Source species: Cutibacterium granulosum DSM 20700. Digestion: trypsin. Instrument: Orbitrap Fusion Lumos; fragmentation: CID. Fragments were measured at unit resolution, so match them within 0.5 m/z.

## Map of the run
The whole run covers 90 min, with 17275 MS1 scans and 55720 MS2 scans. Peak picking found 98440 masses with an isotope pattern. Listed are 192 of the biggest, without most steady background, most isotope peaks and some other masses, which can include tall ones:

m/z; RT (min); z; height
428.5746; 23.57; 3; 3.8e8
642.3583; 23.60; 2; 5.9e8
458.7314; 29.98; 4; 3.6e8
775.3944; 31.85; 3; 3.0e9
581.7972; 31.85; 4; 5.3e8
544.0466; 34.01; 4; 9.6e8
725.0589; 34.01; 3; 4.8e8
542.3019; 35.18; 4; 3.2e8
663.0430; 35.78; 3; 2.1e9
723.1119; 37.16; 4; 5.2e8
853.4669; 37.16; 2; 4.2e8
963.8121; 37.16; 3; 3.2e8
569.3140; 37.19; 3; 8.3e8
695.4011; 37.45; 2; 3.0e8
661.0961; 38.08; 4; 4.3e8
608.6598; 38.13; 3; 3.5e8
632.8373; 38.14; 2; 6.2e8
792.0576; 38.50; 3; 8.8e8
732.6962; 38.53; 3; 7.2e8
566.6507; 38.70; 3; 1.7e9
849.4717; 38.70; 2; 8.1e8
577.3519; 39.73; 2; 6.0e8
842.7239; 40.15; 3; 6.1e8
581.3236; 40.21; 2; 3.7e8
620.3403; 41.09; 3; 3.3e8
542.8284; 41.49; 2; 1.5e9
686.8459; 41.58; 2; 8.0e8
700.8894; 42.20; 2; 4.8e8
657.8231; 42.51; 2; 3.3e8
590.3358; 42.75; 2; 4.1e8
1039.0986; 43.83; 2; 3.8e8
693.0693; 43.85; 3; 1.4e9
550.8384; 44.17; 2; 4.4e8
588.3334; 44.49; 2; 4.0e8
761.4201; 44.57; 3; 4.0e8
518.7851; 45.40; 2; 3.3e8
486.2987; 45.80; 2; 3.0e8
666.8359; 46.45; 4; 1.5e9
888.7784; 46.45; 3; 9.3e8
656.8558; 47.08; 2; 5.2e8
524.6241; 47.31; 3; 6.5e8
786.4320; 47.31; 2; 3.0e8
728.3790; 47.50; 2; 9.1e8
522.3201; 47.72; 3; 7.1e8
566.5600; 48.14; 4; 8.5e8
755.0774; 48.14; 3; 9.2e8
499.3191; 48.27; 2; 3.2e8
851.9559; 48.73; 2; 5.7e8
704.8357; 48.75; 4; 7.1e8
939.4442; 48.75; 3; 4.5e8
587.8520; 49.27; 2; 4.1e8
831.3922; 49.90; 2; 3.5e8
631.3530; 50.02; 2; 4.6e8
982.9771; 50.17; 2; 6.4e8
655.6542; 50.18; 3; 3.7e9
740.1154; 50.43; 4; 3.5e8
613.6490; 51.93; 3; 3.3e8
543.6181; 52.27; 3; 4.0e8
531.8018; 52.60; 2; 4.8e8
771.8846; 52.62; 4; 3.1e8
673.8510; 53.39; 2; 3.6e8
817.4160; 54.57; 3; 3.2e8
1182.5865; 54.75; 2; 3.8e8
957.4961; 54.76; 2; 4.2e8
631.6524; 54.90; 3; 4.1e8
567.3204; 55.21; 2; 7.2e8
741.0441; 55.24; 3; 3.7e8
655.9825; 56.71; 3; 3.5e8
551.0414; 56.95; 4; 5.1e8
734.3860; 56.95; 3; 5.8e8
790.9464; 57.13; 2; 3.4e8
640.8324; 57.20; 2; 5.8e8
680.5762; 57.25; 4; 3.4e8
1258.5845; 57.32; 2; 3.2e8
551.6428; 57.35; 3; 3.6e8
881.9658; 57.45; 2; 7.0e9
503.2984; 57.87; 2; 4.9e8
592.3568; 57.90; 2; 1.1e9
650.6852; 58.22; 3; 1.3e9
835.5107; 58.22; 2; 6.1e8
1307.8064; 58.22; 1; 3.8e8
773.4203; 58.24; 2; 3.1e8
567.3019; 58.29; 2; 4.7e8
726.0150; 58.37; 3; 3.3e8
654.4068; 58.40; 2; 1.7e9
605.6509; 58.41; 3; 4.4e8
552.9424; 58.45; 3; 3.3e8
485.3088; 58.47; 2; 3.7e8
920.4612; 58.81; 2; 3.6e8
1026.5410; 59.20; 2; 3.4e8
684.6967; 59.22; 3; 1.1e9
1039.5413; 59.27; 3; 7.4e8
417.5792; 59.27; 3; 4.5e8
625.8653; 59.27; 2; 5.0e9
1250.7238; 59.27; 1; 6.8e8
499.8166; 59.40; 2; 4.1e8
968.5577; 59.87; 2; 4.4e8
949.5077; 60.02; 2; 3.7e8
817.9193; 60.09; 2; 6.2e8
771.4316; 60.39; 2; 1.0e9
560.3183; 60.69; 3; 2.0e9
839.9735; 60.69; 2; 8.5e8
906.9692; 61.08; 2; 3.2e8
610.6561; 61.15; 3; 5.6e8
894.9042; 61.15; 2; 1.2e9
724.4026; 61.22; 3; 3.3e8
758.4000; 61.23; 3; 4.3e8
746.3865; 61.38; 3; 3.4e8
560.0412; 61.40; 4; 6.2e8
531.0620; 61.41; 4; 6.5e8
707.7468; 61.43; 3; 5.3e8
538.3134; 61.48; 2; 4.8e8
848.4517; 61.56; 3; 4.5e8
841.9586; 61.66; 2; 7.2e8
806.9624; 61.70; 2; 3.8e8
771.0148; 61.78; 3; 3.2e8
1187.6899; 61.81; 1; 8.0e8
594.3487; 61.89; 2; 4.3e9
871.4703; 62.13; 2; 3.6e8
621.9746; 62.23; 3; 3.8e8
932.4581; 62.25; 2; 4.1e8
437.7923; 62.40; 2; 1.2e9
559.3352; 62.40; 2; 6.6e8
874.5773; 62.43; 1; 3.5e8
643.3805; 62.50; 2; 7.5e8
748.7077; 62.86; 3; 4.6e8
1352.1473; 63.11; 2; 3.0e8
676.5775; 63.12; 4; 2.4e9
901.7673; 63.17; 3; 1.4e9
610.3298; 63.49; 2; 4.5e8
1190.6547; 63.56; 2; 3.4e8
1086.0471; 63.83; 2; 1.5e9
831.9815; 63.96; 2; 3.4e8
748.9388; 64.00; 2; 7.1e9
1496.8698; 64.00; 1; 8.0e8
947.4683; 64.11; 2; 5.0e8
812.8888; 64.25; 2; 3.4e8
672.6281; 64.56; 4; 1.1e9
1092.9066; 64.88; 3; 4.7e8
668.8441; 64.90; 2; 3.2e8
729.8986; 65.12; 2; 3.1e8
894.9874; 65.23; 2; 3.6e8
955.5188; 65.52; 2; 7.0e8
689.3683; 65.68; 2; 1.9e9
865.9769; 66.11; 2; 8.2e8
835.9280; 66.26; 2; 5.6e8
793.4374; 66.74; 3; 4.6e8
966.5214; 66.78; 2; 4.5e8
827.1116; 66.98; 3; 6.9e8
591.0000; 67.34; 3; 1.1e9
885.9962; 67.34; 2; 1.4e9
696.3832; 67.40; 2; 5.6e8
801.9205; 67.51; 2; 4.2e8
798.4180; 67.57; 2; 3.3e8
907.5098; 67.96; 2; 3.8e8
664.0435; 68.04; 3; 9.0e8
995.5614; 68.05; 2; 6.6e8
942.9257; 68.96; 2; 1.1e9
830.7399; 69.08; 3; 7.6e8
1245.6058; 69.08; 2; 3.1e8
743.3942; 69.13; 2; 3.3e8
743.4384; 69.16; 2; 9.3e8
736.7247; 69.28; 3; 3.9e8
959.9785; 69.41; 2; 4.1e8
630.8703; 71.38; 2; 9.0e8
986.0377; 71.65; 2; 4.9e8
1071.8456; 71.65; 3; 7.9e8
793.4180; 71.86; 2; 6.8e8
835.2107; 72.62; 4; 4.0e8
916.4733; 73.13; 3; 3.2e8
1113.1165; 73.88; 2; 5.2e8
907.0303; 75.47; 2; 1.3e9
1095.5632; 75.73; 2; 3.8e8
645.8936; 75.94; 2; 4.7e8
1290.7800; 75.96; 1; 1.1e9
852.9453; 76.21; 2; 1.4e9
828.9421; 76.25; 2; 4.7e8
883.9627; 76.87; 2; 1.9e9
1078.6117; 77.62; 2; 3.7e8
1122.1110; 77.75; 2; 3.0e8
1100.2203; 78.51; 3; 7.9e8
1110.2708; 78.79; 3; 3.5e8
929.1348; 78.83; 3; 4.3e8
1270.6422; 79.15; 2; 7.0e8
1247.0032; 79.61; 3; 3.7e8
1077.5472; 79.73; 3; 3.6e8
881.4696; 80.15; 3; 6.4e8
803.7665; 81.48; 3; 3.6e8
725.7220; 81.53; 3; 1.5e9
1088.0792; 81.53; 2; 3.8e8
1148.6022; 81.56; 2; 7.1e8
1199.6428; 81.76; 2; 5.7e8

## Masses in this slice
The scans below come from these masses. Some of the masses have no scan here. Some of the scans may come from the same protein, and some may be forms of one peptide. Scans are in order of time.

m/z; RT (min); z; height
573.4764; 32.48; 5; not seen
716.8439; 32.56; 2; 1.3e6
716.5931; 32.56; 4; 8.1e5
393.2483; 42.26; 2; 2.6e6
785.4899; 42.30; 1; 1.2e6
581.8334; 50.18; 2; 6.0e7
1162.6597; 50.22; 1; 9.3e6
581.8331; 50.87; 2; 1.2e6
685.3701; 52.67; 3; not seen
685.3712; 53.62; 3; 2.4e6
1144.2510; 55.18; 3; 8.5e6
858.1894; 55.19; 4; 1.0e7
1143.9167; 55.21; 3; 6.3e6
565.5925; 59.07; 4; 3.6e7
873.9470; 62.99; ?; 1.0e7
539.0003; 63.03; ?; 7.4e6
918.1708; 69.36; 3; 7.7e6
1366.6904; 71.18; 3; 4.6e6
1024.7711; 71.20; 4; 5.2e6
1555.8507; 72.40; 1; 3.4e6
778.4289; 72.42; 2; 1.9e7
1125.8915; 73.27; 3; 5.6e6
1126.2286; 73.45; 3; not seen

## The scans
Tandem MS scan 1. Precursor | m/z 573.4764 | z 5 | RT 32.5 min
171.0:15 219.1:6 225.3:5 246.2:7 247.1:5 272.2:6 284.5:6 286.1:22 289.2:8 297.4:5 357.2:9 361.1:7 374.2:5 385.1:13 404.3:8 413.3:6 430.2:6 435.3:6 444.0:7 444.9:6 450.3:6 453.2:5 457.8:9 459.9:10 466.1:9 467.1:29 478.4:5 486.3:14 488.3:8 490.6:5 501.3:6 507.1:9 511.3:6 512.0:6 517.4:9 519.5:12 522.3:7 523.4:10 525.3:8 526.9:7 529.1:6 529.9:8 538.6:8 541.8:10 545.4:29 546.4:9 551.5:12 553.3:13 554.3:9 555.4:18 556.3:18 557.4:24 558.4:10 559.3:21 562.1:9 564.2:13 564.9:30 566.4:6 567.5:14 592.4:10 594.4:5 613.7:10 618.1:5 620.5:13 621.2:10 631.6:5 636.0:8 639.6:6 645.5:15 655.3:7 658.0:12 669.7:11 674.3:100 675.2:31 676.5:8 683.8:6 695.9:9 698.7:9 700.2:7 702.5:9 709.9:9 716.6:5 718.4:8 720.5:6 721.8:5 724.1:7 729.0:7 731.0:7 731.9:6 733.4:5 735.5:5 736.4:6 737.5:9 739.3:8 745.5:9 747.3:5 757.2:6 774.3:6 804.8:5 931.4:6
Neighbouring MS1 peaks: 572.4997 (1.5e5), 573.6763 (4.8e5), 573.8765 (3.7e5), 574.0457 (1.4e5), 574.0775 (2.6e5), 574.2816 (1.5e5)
Peak assignments: 171.0 [b2], 286.1 [b3], 357.2 [a4], 385.1 [b4], 486.3 [b5]
Top candidate: GIDVTGVSHVVNHEC(+57.02)PDDEKTYVHR (confidence 0.90)
From: RNA helicase (H641_02252, U1FE28)

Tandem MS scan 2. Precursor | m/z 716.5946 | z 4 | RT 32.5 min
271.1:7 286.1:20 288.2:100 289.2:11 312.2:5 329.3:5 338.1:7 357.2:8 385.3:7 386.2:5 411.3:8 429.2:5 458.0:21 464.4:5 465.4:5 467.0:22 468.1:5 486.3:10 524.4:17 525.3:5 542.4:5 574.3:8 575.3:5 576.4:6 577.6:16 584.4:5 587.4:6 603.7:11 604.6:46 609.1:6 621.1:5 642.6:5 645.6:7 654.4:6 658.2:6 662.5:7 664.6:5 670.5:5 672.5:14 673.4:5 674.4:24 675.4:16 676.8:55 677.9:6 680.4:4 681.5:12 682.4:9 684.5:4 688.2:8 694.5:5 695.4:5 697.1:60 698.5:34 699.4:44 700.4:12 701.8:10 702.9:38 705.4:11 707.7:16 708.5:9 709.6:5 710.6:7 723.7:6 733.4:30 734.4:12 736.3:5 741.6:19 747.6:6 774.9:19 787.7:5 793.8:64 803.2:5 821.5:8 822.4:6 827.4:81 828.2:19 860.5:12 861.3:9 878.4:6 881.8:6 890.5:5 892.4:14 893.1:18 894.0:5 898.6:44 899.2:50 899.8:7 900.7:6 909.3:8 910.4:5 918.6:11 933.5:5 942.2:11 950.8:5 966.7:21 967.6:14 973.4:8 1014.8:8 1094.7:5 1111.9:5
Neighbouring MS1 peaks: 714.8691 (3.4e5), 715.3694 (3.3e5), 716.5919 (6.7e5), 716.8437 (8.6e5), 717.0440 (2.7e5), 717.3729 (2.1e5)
The same neutral mass as scan 1, at another charge and at about the same time. Shared peaks include scan 1's b3, b4 and b5.
Peak assignments: 286.1 [b3], 312.2 [y2], 385.3 [b4], 411.3 [y3], 467.0 [y7(2+)], 486.3 [b5], 524.4 [y8(2+)], 574.3 [y4], 741.6 [y18(3+)], 774.9 [y12(2+)], 793.8 [b15-H2O(2+) or y20(3+)], 827.4 [y21(3+)], 898.6 [y23(3+)], 966.7 [b18(2+)]
Top candidate: GIDVTGVSHVVNHEC(+57.02)PDDEKTYVHR (confidence 0.99)
From: RNA helicase (H641_02252, U1FE28)

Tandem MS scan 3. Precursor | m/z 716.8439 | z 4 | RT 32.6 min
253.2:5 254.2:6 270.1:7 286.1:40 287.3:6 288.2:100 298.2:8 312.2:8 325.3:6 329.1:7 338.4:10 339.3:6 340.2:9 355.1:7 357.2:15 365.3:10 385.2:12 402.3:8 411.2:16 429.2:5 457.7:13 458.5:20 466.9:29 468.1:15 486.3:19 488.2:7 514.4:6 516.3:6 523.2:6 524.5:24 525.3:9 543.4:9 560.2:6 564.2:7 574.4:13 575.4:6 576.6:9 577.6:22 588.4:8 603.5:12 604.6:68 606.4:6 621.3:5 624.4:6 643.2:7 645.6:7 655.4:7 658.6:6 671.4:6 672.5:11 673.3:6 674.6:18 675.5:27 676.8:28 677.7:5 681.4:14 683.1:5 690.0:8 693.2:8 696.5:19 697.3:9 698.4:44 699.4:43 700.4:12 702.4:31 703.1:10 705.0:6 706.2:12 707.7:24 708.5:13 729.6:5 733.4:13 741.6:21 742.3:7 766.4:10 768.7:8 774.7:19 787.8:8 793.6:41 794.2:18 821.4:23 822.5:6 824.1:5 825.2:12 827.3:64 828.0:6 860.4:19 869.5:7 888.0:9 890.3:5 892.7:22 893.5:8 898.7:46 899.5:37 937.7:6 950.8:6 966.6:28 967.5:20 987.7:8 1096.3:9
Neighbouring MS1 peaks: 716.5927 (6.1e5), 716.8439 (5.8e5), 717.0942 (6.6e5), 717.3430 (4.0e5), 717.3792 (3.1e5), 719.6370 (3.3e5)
Peak assignments: 286.1 [b3], 312.2 [y2], 338.4 [y5(2+)], 385.2 [b4], 411.2 [y3], 466.9 [y7(2+)], 486.3 [b5], 524.5 [y8(2+)], 543.4 [b6], 574.4 [y4], 575.4 [y4+i], 624.4 [b7-H2O], 675.5 [y5], 729.6 [b8], 741.6 [y18(3+)], 774.7 [y19(3+) or y12(2+)], 793.6 [y20(3+)], 827.3 [y21(3+)], 860.4 [y22(3+)], 898.7 [y23(3+)], 966.6 [b18(2+)]
Top candidate: GIDVTGVSHVVNHEC(+57.02)PDDEKTYVHR selected as M+1 (confidence 0.95)
From: RNA helicase (H641_02252, U1FE28)

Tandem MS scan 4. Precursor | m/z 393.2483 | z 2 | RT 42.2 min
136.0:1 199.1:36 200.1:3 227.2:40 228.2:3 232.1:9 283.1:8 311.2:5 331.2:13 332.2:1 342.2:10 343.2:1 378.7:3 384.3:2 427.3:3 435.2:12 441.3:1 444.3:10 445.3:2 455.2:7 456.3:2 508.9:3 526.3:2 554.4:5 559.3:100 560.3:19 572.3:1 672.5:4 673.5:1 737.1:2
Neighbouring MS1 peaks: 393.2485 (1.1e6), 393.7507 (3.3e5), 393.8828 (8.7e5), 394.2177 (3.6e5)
Peak assignments: 199.1 [a2], 227.2 [b2], 232.1 [y2], 331.2 [y3], 342.2 [b3], 384.3 [parent-H2O(2+)], 444.3 [y4], 445.3 [y4+i], 455.2 [b4], 456.3 [b4+i], 554.4 [b5], 559.3 [y5], 560.3 [y5+i], 672.5 [y6], 673.5 [y6+i]
Top candidate: LLDLVGR (confidence 0.99)
From: RNA helicase (H641_02252, U1FE28)

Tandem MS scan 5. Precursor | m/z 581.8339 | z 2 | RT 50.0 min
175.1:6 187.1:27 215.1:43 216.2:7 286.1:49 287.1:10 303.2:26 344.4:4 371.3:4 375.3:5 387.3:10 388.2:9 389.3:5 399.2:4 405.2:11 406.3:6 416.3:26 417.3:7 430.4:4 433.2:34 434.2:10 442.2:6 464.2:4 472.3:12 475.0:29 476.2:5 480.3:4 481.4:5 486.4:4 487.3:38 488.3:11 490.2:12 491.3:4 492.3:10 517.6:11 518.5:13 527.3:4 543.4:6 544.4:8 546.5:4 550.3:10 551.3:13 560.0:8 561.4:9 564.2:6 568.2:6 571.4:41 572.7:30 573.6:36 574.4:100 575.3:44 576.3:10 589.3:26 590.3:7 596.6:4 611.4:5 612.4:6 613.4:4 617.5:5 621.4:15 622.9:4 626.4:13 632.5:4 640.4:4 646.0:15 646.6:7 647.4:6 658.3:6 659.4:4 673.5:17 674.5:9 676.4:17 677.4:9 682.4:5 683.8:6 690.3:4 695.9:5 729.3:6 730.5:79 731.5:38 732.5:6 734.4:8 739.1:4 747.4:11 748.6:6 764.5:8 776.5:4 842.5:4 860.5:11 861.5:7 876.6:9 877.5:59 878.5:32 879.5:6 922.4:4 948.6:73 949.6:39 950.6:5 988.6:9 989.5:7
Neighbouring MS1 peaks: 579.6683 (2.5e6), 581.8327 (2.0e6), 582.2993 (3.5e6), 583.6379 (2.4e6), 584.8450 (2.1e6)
Peak assignments: 175.1 [y1], 187.1 [a2], 215.1 [b2], 286.1 [b3], 303.2 [y2], 399.2 [y3-NH3], 405.2 [a4], 416.3 [y3], 417.3 [y3+i], 433.2 [b4], 434.2 [b4+i], 472.3 [b5-H2O], 475.0 [y9(2+)], 487.3 [y4], 488.3 [y4+i], 490.2 [b5], 491.3 [b5+i], 571.4 [b6-H2O], 574.4 [y5], 575.3 [y5+i], 589.3 [b6], 590.3 [b6+i], 658.3 [b7-H2O], 673.5 [y6], 674.5 [y6+i], 676.4 [b7], 677.4 [b7+i], 729.3 [b8-H2O], 730.5 [y7], 731.5 [y7+i], 747.4 [b8], 748.6 [b8+i], 842.5 [b9-H2O], 860.5 [b9], 861.5 [b9+i], 877.5 [y8], 878.5 [y8+i], 948.6 [y9], 949.6 [y9+i], 988.6 [b10], 989.5 [b10+i]
Top candidate: TLAFGVSALQR (confidence 0.99)
From: RNA helicase (H641_02252, U1FE28)

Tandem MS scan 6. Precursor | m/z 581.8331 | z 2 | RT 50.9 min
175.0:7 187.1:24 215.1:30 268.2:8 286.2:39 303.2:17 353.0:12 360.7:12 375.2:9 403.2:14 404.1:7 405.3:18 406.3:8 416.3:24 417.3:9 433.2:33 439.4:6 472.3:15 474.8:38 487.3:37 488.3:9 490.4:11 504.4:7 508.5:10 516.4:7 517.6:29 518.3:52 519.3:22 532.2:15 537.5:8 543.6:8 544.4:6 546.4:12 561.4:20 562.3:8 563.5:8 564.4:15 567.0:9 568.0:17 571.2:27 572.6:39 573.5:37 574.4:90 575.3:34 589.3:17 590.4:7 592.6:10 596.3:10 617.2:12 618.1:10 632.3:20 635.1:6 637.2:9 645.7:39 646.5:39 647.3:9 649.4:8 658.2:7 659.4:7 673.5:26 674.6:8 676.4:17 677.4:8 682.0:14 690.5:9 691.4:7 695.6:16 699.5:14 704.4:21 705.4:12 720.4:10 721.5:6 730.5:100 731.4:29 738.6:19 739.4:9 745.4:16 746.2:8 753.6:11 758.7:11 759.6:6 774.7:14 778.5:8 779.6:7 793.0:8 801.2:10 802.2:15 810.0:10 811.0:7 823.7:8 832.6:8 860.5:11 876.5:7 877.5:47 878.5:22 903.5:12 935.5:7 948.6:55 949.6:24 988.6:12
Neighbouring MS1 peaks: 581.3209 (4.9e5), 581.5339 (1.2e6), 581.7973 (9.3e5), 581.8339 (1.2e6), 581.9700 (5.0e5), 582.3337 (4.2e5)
Same precursor as scan 5. The peaks in common include scan 5's y3, y4, y5, y6, y7, y8, y9 and y9(2+).
Peak assignments: 175.0 [y1], 187.1 [a2], 215.1 [b2], 268.2 [b3-H2O], 286.2 [b3], 303.2 [y2], 405.3 [a4], 416.3 [y3], 417.3 [y3+i], 433.2 [b4], 439.4 [y8(2+)], 472.3 [b5-H2O], 474.8 [y9(2+)], 487.3 [y4], 488.3 [y4+i], 490.4 [b5], 572.6 [parent-H2O(2+)], 574.4 [y5], 575.3 [y5+i], 589.3 [b6], 590.4 [b6+i], 673.5 [y6], 674.6 [y6+i], 676.4 [b7], 677.4 [b7+i], 730.5 [y7], 731.4 [y7+i], 832.6 [a9], 860.5 [b9], 877.5 [y8], 878.5 [y8+i], 948.6 [y9], 949.6 [y9+i], 988.6 [b10]
Top candidate: TLAFGVSALQR (confidence 0.99)
From: RNA helicase (H641_02252, U1FE28)

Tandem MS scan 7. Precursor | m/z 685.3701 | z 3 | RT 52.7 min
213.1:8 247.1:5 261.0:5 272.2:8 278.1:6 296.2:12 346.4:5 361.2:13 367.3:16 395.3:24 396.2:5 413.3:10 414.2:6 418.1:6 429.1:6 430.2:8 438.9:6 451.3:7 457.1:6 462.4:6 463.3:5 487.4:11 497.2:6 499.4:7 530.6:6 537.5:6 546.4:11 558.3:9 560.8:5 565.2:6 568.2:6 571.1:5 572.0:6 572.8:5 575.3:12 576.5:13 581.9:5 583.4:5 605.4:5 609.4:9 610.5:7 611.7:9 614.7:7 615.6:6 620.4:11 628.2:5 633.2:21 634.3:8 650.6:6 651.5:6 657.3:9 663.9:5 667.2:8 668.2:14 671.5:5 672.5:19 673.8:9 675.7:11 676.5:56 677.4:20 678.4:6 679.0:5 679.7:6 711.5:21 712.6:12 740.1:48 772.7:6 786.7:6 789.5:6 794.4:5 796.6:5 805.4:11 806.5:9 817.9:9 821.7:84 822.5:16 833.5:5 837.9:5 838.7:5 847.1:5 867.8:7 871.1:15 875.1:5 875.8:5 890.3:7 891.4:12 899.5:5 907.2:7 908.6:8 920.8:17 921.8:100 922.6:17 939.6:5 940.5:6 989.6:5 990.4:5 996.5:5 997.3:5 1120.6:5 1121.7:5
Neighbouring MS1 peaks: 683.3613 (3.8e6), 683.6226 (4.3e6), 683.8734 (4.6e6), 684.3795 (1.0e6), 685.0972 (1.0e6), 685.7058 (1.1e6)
Peak assignments: 213.1 [b2], 296.2 [b3-H2O], 395.3 [b4-H2O or b8(2+)], 413.3 [b4], 487.4 [y4], 558.3 [b5-H2O], 576.5 [b5], 633.2 [b6 or y11(2+)], 672.5 [b7-H2O], 711.5 [y13(2+)], 740.1 [y14(2+)], 789.5 [b8], 821.7 [y15(2+)], 871.1 [y16(2+)], 921.8 [y17(2+)]
Top candidate: VLTVYGGVGYDSQIDALKR (confidence 0.90)
From: RNA helicase (H641_02252, U1FE28)

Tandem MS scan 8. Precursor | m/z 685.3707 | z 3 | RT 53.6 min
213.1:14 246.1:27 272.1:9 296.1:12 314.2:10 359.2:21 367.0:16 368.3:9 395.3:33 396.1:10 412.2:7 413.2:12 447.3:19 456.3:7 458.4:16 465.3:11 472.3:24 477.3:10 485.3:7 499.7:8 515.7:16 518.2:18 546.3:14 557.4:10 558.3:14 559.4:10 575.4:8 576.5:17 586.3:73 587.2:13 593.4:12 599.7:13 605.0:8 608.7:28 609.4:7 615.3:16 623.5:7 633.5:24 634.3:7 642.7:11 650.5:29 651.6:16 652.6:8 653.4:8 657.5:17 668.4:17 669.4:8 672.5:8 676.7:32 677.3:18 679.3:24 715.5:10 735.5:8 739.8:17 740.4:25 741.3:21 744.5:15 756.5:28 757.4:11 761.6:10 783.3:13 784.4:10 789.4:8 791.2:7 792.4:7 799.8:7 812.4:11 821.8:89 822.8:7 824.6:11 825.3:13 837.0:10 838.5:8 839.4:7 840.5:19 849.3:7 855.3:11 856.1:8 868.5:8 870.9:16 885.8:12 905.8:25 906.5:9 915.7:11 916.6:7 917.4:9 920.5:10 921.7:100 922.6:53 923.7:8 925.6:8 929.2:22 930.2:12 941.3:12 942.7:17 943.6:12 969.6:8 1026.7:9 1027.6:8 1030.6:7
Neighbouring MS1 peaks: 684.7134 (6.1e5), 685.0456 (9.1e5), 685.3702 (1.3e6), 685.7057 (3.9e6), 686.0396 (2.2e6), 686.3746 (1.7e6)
The same precursor as scan 7. The peaks in common include that scan's b2, b4, b8, y15(2+), y16(2+) and y17(2+).
Peak assignments: 213.1 [b2], 314.2 [b3], 395.3 [b4-H2O or b8(2+)], 413.2 [b4], 605.0 [y10(2+)], 633.5 [y11(2+) or b6], 672.5 [b7-H2O], 715.5 [y6], 789.4 [b8], 821.8 [y15(2+)], 870.9 [y16(2+)], 921.7 [y17(2+)]
Top candidate: VLTVYGGVGYDSQIDALKR (confidence 0.99)
From: RNA helicase (H641_02252, U1FE28)

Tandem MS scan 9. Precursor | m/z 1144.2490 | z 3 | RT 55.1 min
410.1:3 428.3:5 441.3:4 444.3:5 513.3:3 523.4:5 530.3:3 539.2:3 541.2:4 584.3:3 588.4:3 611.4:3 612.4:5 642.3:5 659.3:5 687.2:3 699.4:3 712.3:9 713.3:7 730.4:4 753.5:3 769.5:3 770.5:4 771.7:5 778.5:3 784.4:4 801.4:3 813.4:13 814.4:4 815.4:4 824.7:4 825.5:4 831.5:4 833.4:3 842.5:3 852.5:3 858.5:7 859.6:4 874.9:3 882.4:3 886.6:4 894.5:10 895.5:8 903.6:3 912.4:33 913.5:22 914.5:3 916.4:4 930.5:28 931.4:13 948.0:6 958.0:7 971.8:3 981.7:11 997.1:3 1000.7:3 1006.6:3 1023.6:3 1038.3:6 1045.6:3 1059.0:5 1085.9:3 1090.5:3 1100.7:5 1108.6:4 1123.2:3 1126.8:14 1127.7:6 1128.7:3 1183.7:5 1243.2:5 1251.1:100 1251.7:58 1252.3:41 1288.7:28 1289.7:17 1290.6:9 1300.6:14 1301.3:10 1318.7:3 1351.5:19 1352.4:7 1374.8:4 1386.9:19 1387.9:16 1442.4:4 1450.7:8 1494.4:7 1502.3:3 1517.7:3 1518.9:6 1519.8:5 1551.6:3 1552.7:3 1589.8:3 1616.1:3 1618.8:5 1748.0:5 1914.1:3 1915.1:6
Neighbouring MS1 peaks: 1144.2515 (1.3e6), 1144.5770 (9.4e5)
Peak assignments: 444.3 [b5], 513.3 [b6-H2O], 659.3 [b7], 712.3 [b8-H2O or y6-H2O], 813.4 [b9-H2O], 831.5 [b9], 858.5 [y7], 859.6 [y7+i], 912.4 [b10-H2O], 913.5 [b10-H2O+i], 930.5 [b10], 931.4 [b10+i], 1183.7 [y10], 1251.1 [y21(2+)], 1300.6 [y22(2+)], 1351.5 [y23(2+) or b25(2+)], 1374.8 [y12-NH3], 1386.9 [y24(2+)], 1450.7 [y25(2+)], 1494.4 [y26(2+)], 1748.0 [b17]
Top candidate: AEGADSQATVPQTTQYVYQ(+0.98)AHPLDKIEIISR (confidence 0.45); alternatively AEGADSQATVPQ(+0.98)TTQYVYQAHPLDKIEIISR (confidence 0.20); alternatively AEGADSQATVPQTTQ(+0.98)YVYQAHPLDKIEIISR (confidence 0.20)
From: RNA helicase (H641_02252, U1FE28), if the peptide is right

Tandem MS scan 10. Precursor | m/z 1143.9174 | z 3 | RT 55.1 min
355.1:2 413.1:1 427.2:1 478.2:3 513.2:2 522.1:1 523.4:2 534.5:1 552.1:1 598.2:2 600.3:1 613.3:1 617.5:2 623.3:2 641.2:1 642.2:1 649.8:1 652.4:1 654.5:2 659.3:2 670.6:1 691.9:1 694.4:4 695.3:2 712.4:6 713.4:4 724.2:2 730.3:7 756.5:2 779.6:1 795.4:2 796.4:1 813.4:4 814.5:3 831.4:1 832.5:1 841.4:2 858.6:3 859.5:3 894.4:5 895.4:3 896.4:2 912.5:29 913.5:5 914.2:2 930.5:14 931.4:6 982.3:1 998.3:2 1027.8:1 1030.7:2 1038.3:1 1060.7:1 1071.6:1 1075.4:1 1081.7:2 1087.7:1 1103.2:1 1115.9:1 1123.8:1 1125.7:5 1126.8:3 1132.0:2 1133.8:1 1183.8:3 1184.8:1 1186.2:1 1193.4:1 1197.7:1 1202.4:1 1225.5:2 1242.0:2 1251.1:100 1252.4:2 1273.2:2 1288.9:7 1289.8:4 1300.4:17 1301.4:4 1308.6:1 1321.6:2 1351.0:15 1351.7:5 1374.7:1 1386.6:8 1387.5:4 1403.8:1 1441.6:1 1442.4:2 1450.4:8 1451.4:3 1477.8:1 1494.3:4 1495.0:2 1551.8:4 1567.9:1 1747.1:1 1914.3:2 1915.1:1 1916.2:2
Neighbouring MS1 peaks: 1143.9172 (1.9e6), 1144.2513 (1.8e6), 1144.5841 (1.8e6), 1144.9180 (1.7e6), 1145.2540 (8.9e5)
Peak assignments: 813.4 [b9-H2O], 858.6 [y7], 912.5 [b10-H2O], 930.5 [b10], 931.4 [b10+i], 1183.8 [y10], 1184.8 [y10+i], 1251.1 [y21(2+)], 1300.4 [y22(2+)], 1351.0 [y23(2+) or b25(2+)], 1386.6 [y24(2+)], 1450.4 [y25(2+)]
Top candidate: AEGADSQATVPQTTQYVYQAHPLDKIEIISR (confidence 0.90)
From: RNA helicase (H641_02252, U1FE28)

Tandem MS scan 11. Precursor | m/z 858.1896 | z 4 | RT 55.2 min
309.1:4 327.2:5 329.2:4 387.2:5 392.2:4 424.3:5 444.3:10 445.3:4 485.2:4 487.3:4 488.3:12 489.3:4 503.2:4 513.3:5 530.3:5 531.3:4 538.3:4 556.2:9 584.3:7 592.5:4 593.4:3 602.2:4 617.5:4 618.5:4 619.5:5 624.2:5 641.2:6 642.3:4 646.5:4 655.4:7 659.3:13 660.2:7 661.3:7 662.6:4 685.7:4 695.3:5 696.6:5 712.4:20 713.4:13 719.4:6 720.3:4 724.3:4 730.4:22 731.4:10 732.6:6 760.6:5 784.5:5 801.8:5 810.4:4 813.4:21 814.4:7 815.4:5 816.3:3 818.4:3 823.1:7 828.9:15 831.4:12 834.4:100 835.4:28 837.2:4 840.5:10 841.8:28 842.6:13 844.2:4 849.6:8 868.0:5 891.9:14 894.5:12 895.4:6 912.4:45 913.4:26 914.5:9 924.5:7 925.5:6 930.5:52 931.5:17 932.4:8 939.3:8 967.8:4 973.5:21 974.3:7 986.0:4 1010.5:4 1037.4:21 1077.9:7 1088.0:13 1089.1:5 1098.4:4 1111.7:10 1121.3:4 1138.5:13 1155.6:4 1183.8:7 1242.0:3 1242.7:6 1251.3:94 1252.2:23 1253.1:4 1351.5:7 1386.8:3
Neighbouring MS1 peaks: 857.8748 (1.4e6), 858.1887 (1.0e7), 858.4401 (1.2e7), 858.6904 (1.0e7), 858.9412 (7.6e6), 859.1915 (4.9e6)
Peak assignments: 329.2 [b4], 444.3 [b5], 445.3 [b5+i], 488.3 [y4], 489.3 [y4+i], 513.3 [b6-H2O], 617.5 [y5], 659.3 [b7], 660.2 [b7+i], 712.4 [b8-H2O], 730.4 [b8], 731.4 [b8+i], 813.4 [b9-H2O], 831.4 [b9], 834.4 [y21(3+)], 840.5 [y7-H2O], 891.9 [y15(2+)], 912.4 [b10-H2O], 930.5 [b10], 931.5 [b10+i], 973.5 [y8 or y16(2+)], 1010.5 [b11-NH3], 1037.4 [y17(2+)], 1088.0 [y18(2+)], 1138.5 [b12-NH3 or y19(2+)], 1155.6 [b12], 1183.8 [y10]
Top candidate: AEGADSQATVPQTTQYVYQAHPLDKIEIISR (confidence 0.99)
From: RNA helicase (H641_02252, U1FE28)

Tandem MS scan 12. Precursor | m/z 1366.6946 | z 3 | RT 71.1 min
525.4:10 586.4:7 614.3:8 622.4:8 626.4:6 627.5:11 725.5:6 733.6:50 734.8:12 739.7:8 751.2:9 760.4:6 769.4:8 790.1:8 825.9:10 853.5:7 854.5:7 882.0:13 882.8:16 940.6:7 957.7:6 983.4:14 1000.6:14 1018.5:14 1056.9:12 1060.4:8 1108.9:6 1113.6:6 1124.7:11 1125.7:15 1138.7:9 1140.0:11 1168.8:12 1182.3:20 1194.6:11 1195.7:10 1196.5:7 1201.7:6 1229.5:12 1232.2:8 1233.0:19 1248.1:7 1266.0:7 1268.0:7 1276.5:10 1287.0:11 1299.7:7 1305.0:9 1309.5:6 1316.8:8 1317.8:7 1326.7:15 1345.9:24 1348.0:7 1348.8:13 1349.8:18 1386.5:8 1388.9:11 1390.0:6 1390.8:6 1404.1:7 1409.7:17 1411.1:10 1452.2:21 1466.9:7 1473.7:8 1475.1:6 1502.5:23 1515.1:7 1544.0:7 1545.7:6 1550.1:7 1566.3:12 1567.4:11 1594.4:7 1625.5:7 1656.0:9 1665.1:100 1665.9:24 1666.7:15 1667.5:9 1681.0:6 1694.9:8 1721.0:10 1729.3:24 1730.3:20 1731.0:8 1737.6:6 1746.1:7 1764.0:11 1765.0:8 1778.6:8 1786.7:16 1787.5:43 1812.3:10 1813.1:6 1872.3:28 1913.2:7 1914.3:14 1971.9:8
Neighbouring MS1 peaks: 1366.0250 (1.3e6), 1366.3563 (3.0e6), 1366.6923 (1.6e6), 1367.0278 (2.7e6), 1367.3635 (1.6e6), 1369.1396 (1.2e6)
Peak assignments: 525.4 [b6], 622.4 [b7-H2O], 626.4 [y6], 733.6 [y14(2+)], 769.4 [b8], 790.1 [y15(2+)], 882.0 [y17(2+)], 983.4 [y19(2+)], 1056.9 [y20(2+)], 1124.7 [y11], 1232.2 [y23(2+)], 1233.0 [b36(3+)], 1248.1 [y35(3+)], 1305.0 [y37(3+)], 1566.3 [y29(2+)], 1729.3 [y32(2+)], 1786.7 [y33(2+)], 1913.2 [b37(2+)]
Top candidate: ALGLGIDEPVETYSTSTHLFSDLAIPEDATGRLPGAEPR selected as M+2 (confidence 0.90)
From: RNA helicase (H641_02252, U1FE28)

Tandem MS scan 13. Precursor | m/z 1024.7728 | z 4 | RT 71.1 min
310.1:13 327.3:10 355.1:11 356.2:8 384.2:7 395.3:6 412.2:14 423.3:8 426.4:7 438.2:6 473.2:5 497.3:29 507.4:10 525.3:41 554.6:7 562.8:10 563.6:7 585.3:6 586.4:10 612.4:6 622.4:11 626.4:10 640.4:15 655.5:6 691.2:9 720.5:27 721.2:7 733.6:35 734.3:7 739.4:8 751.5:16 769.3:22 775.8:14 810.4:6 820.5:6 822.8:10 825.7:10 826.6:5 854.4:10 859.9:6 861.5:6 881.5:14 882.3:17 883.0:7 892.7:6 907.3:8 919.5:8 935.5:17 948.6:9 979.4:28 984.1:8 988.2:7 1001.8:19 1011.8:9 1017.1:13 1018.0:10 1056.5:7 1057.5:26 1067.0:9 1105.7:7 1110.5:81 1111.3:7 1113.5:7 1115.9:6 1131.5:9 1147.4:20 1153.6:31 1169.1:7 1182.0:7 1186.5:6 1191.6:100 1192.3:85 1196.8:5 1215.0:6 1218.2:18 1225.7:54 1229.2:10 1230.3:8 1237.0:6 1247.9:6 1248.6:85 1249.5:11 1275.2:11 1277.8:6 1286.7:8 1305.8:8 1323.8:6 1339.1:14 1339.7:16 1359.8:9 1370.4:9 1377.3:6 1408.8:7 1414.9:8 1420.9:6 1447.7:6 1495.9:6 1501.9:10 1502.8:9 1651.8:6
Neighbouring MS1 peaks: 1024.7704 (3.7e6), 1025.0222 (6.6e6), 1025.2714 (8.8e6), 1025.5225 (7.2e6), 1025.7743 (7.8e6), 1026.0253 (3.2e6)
Peak assignments: 327.3 [a4], 355.1 [b4], 412.2 [b5], 497.3 [a6], 507.4 [b6-H2O], 525.3 [b6], 562.8 [y11(2+)], 622.4 [b7-H2O], 626.4 [y6], 640.4 [b7], 733.6 [y14(2+)], 739.4 [y7], 751.5 [b8-H2O], 769.3 [b8], 825.7 [y16(2+)], 935.5 [y9-NH3], 984.1 [b19-H2O(2+)], 1001.8 [y28(3+)], 1056.5 [y20(2+)], 1057.5 [b20-H2O(2+)], 1067.0 [b20(2+)], 1110.5 [b21(2+)], 1191.6 [y33(3+)], 1229.2 [y34(3+)], 1447.7 [y14-H2O], 1501.9 [y28(2+)]
Top candidate: ALGLGIDEPVETYSTSTHLFSDLAIPEDATGRLPGAEPR (confidence 0.90)
From: RNA helicase (H641_02252, U1FE28)

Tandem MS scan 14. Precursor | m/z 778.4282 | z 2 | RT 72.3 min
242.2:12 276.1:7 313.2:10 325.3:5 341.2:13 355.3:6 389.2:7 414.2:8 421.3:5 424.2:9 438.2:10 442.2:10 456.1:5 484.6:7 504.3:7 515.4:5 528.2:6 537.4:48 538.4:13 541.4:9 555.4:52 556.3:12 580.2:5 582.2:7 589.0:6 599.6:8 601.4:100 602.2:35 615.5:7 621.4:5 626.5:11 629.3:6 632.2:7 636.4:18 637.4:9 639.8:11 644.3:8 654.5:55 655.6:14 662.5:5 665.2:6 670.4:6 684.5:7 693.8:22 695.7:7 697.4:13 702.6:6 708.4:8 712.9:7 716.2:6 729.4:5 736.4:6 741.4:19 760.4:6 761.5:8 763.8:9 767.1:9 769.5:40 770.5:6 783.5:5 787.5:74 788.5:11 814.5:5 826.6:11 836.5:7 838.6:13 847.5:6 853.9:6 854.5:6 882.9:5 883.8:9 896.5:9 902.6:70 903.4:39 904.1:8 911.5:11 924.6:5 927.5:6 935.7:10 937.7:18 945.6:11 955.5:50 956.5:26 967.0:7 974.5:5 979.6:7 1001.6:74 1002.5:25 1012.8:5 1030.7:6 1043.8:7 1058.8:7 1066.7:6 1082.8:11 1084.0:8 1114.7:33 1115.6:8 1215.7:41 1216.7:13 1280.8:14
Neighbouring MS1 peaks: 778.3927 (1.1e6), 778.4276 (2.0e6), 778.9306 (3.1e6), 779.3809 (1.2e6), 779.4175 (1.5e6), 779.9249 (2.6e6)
Peak assignments: 242.2 [b3], 276.1 [y2], 313.2 [a4], 341.2 [b4], 389.2 [y3], 424.2 [b5-H2O], 442.2 [b5], 504.3 [y4], 537.4 [b6-H2O], 538.4 [b6-H2O+i], 555.4 [b6], 556.3 [b6+i], 601.4 [y5], 626.5 [a7], 636.4 [b7-H2O], 637.4 [b7-H2O+i], 654.5 [b7], 655.6 [b7+i], 787.5 [y6], 788.5 [y6+i], 902.6 [y7], 903.4 [y7+i], 955.5 [b9], 956.5 [b9+i], 1001.6 [y8], 1002.5 [y8+i], 1114.7 [y9], 1115.6 [y9+i], 1215.7 [y10], 1216.7 [y10+i], 1280.8 [b12]
Top candidate: GIAVTLVDWPDLTR (confidence 0.99)
From: RNA helicase (H641_02252, U1FE28)

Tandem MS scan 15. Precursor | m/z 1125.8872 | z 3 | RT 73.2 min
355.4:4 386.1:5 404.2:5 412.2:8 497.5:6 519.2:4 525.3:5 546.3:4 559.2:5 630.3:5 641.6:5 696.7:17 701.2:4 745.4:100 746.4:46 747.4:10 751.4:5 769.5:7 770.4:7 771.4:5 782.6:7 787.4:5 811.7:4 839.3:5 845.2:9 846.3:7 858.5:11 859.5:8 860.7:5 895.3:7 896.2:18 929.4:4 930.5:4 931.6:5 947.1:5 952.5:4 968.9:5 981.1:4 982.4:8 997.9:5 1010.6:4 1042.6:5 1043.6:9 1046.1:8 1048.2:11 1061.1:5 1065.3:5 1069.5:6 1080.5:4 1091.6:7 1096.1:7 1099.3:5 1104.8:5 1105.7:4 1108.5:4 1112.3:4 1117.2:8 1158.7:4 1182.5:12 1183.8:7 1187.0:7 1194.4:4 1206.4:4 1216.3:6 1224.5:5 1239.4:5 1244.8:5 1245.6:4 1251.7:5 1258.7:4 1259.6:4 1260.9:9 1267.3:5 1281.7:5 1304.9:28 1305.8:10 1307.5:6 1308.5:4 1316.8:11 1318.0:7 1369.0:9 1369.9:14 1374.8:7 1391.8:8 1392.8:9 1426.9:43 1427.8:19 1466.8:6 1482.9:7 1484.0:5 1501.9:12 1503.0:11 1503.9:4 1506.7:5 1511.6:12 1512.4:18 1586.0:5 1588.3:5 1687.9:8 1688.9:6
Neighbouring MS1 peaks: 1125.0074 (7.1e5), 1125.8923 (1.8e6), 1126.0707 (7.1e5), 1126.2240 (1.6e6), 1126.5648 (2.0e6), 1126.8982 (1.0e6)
Against scan 13, this peptide measures about 720.42 Da lighter. Recurring here: that scan's b4, b5, b6 and b8. Moved by the same mass, divided by the ion's charge: that scan's y20(2+) to 696.7 (y13(2+) here).
Peak assignments: 355.4 [b4], 404.2 [y4], 412.2 [b5], 519.2 [y5], 525.3 [b6], 630.3 [y6-H2O], 696.7 [y13(2+)], 745.4 [y7], 746.4 [y7+i], 751.4 [b8-H2O], 769.5 [b8], 858.5 [y8], 929.4 [y9], 1042.6 [y10], 1244.8 [y12], 1245.6 [y12+i], 1369.0 [y25(2+)], 1391.8 [y13], 1482.9 [y27(2+)], 1511.6 [y28(2+)]
Top candidate: ALGLGIDEPVETYSTSTHLFSDLAIPEDATGR (confidence 0.90)
From: RNA helicase (H641_02252, U1FE28)

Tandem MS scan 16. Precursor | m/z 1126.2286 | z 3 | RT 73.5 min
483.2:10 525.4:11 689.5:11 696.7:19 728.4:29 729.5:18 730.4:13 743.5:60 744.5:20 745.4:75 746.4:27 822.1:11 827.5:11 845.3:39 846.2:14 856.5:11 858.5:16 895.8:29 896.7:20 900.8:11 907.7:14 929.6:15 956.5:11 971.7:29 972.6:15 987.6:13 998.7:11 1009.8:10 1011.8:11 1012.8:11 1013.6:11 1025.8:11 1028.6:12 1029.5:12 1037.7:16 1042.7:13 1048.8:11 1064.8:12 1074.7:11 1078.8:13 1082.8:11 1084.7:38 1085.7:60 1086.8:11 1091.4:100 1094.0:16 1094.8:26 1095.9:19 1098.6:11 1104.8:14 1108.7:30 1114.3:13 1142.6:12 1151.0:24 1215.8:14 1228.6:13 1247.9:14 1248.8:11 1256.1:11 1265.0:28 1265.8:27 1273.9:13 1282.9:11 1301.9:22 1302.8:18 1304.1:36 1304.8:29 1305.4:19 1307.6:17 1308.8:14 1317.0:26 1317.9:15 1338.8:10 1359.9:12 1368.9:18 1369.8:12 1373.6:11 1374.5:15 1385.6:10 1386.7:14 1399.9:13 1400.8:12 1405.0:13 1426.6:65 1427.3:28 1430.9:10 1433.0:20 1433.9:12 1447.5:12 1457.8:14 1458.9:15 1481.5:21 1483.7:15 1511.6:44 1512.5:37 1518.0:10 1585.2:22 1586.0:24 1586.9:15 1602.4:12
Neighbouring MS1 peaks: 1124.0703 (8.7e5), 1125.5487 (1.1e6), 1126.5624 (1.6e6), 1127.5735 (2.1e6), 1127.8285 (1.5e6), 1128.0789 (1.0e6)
Peak assignments: 525.4 [b6], 745.4 [y7], 746.4 [y7+i], 858.5 [y8], 929.6 [y9], 1009.8 [y19(2+)], 1042.7 [y10], 1091.4 [y20(2+)], 1304.1 [y24(2+)], 1368.9 [y25(2+)], 1426.6 [y26(2+)], 1511.6 [y28(2+)]
Top candidate: ALGLGIDEPVETYSTSTHLFSDLAIPEDATGR selected as M+1 (confidence 0.90)
From: RNA helicase (H641_02252, U1FE28)

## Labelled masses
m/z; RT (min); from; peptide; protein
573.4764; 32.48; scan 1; GIDVTGVSHVVNHEC(+57.02)PDDEKTYVHR; RNA helicase (U1FE28)
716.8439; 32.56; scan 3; GIDVTGVSHVVNHEC(+57.02)PDDEKTYVHR selected as M+1; RNA helicase (U1FE28)
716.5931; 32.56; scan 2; GIDVTGVSHVVNHEC(+57.02)PDDEKTYVHR; RNA helicase (U1FE28)
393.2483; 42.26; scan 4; LLDLVGR; RNA helicase (U1FE28)
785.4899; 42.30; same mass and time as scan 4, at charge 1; LLDLVGR; RNA helicase (U1FE28)
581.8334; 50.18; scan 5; TLAFGVSALQR; RNA helicase (U1FE28)
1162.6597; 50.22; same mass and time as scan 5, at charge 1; TLAFGVSALQR; RNA helicase (U1FE28)
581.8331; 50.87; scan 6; TLAFGVSALQR; RNA helicase (U1FE28)
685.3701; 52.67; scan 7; VLTVYGGVGYDSQIDALKR; RNA helicase (U1FE28)
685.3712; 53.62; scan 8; VLTVYGGVGYDSQIDALKR; RNA helicase (U1FE28)
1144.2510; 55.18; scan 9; AEGADSQATVPQTTQYVYQ(+0.98)AHPLDKIEIISR (only a guess); RNA helicase (U1FE28), if the peptide is right
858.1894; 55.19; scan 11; AEGADSQATVPQTTQYVYQAHPLDKIEIISR; RNA helicase (U1FE28)
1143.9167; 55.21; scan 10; AEGADSQATVPQTTQYVYQAHPLDKIEIISR; RNA helicase (U1FE28)
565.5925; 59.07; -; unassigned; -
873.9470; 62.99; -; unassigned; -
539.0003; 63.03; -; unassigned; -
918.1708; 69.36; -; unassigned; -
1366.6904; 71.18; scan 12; ALGLGIDEPVETYSTSTHLFSDLAIPEDATGRLPGAEPR selected as M+2; RNA helicase (U1FE28)
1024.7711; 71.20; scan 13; ALGLGIDEPVETYSTSTHLFSDLAIPEDATGRLPGAEPR; RNA helicase (U1FE28)
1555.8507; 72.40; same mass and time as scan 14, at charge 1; GIAVTLVDWPDLTR; RNA helicase (U1FE28)
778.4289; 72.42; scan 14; GIAVTLVDWPDLTR; RNA helicase (U1FE28)
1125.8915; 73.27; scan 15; ALGLGIDEPVETYSTSTHLFSDLAIPEDATGR; RNA helicase (U1FE28)
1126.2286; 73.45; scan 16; ALGLGIDEPVETYSTSTHLFSDLAIPEDATGR selected as M+1; RNA helicase (U1FE28)

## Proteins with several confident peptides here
- Scans 1, 2, 3, 4, 5, 6, 7, 8, 10, 11, 12, 13, 14, 15 and 16: 8 peptides of RNA helicase (H641_02252, U1FE28). These scans cover residues 23-33, 80-98, 110-116, 184-214, 284-308, 319-332 and 339-377 of its 589 residues. Scan 9 may belong here too.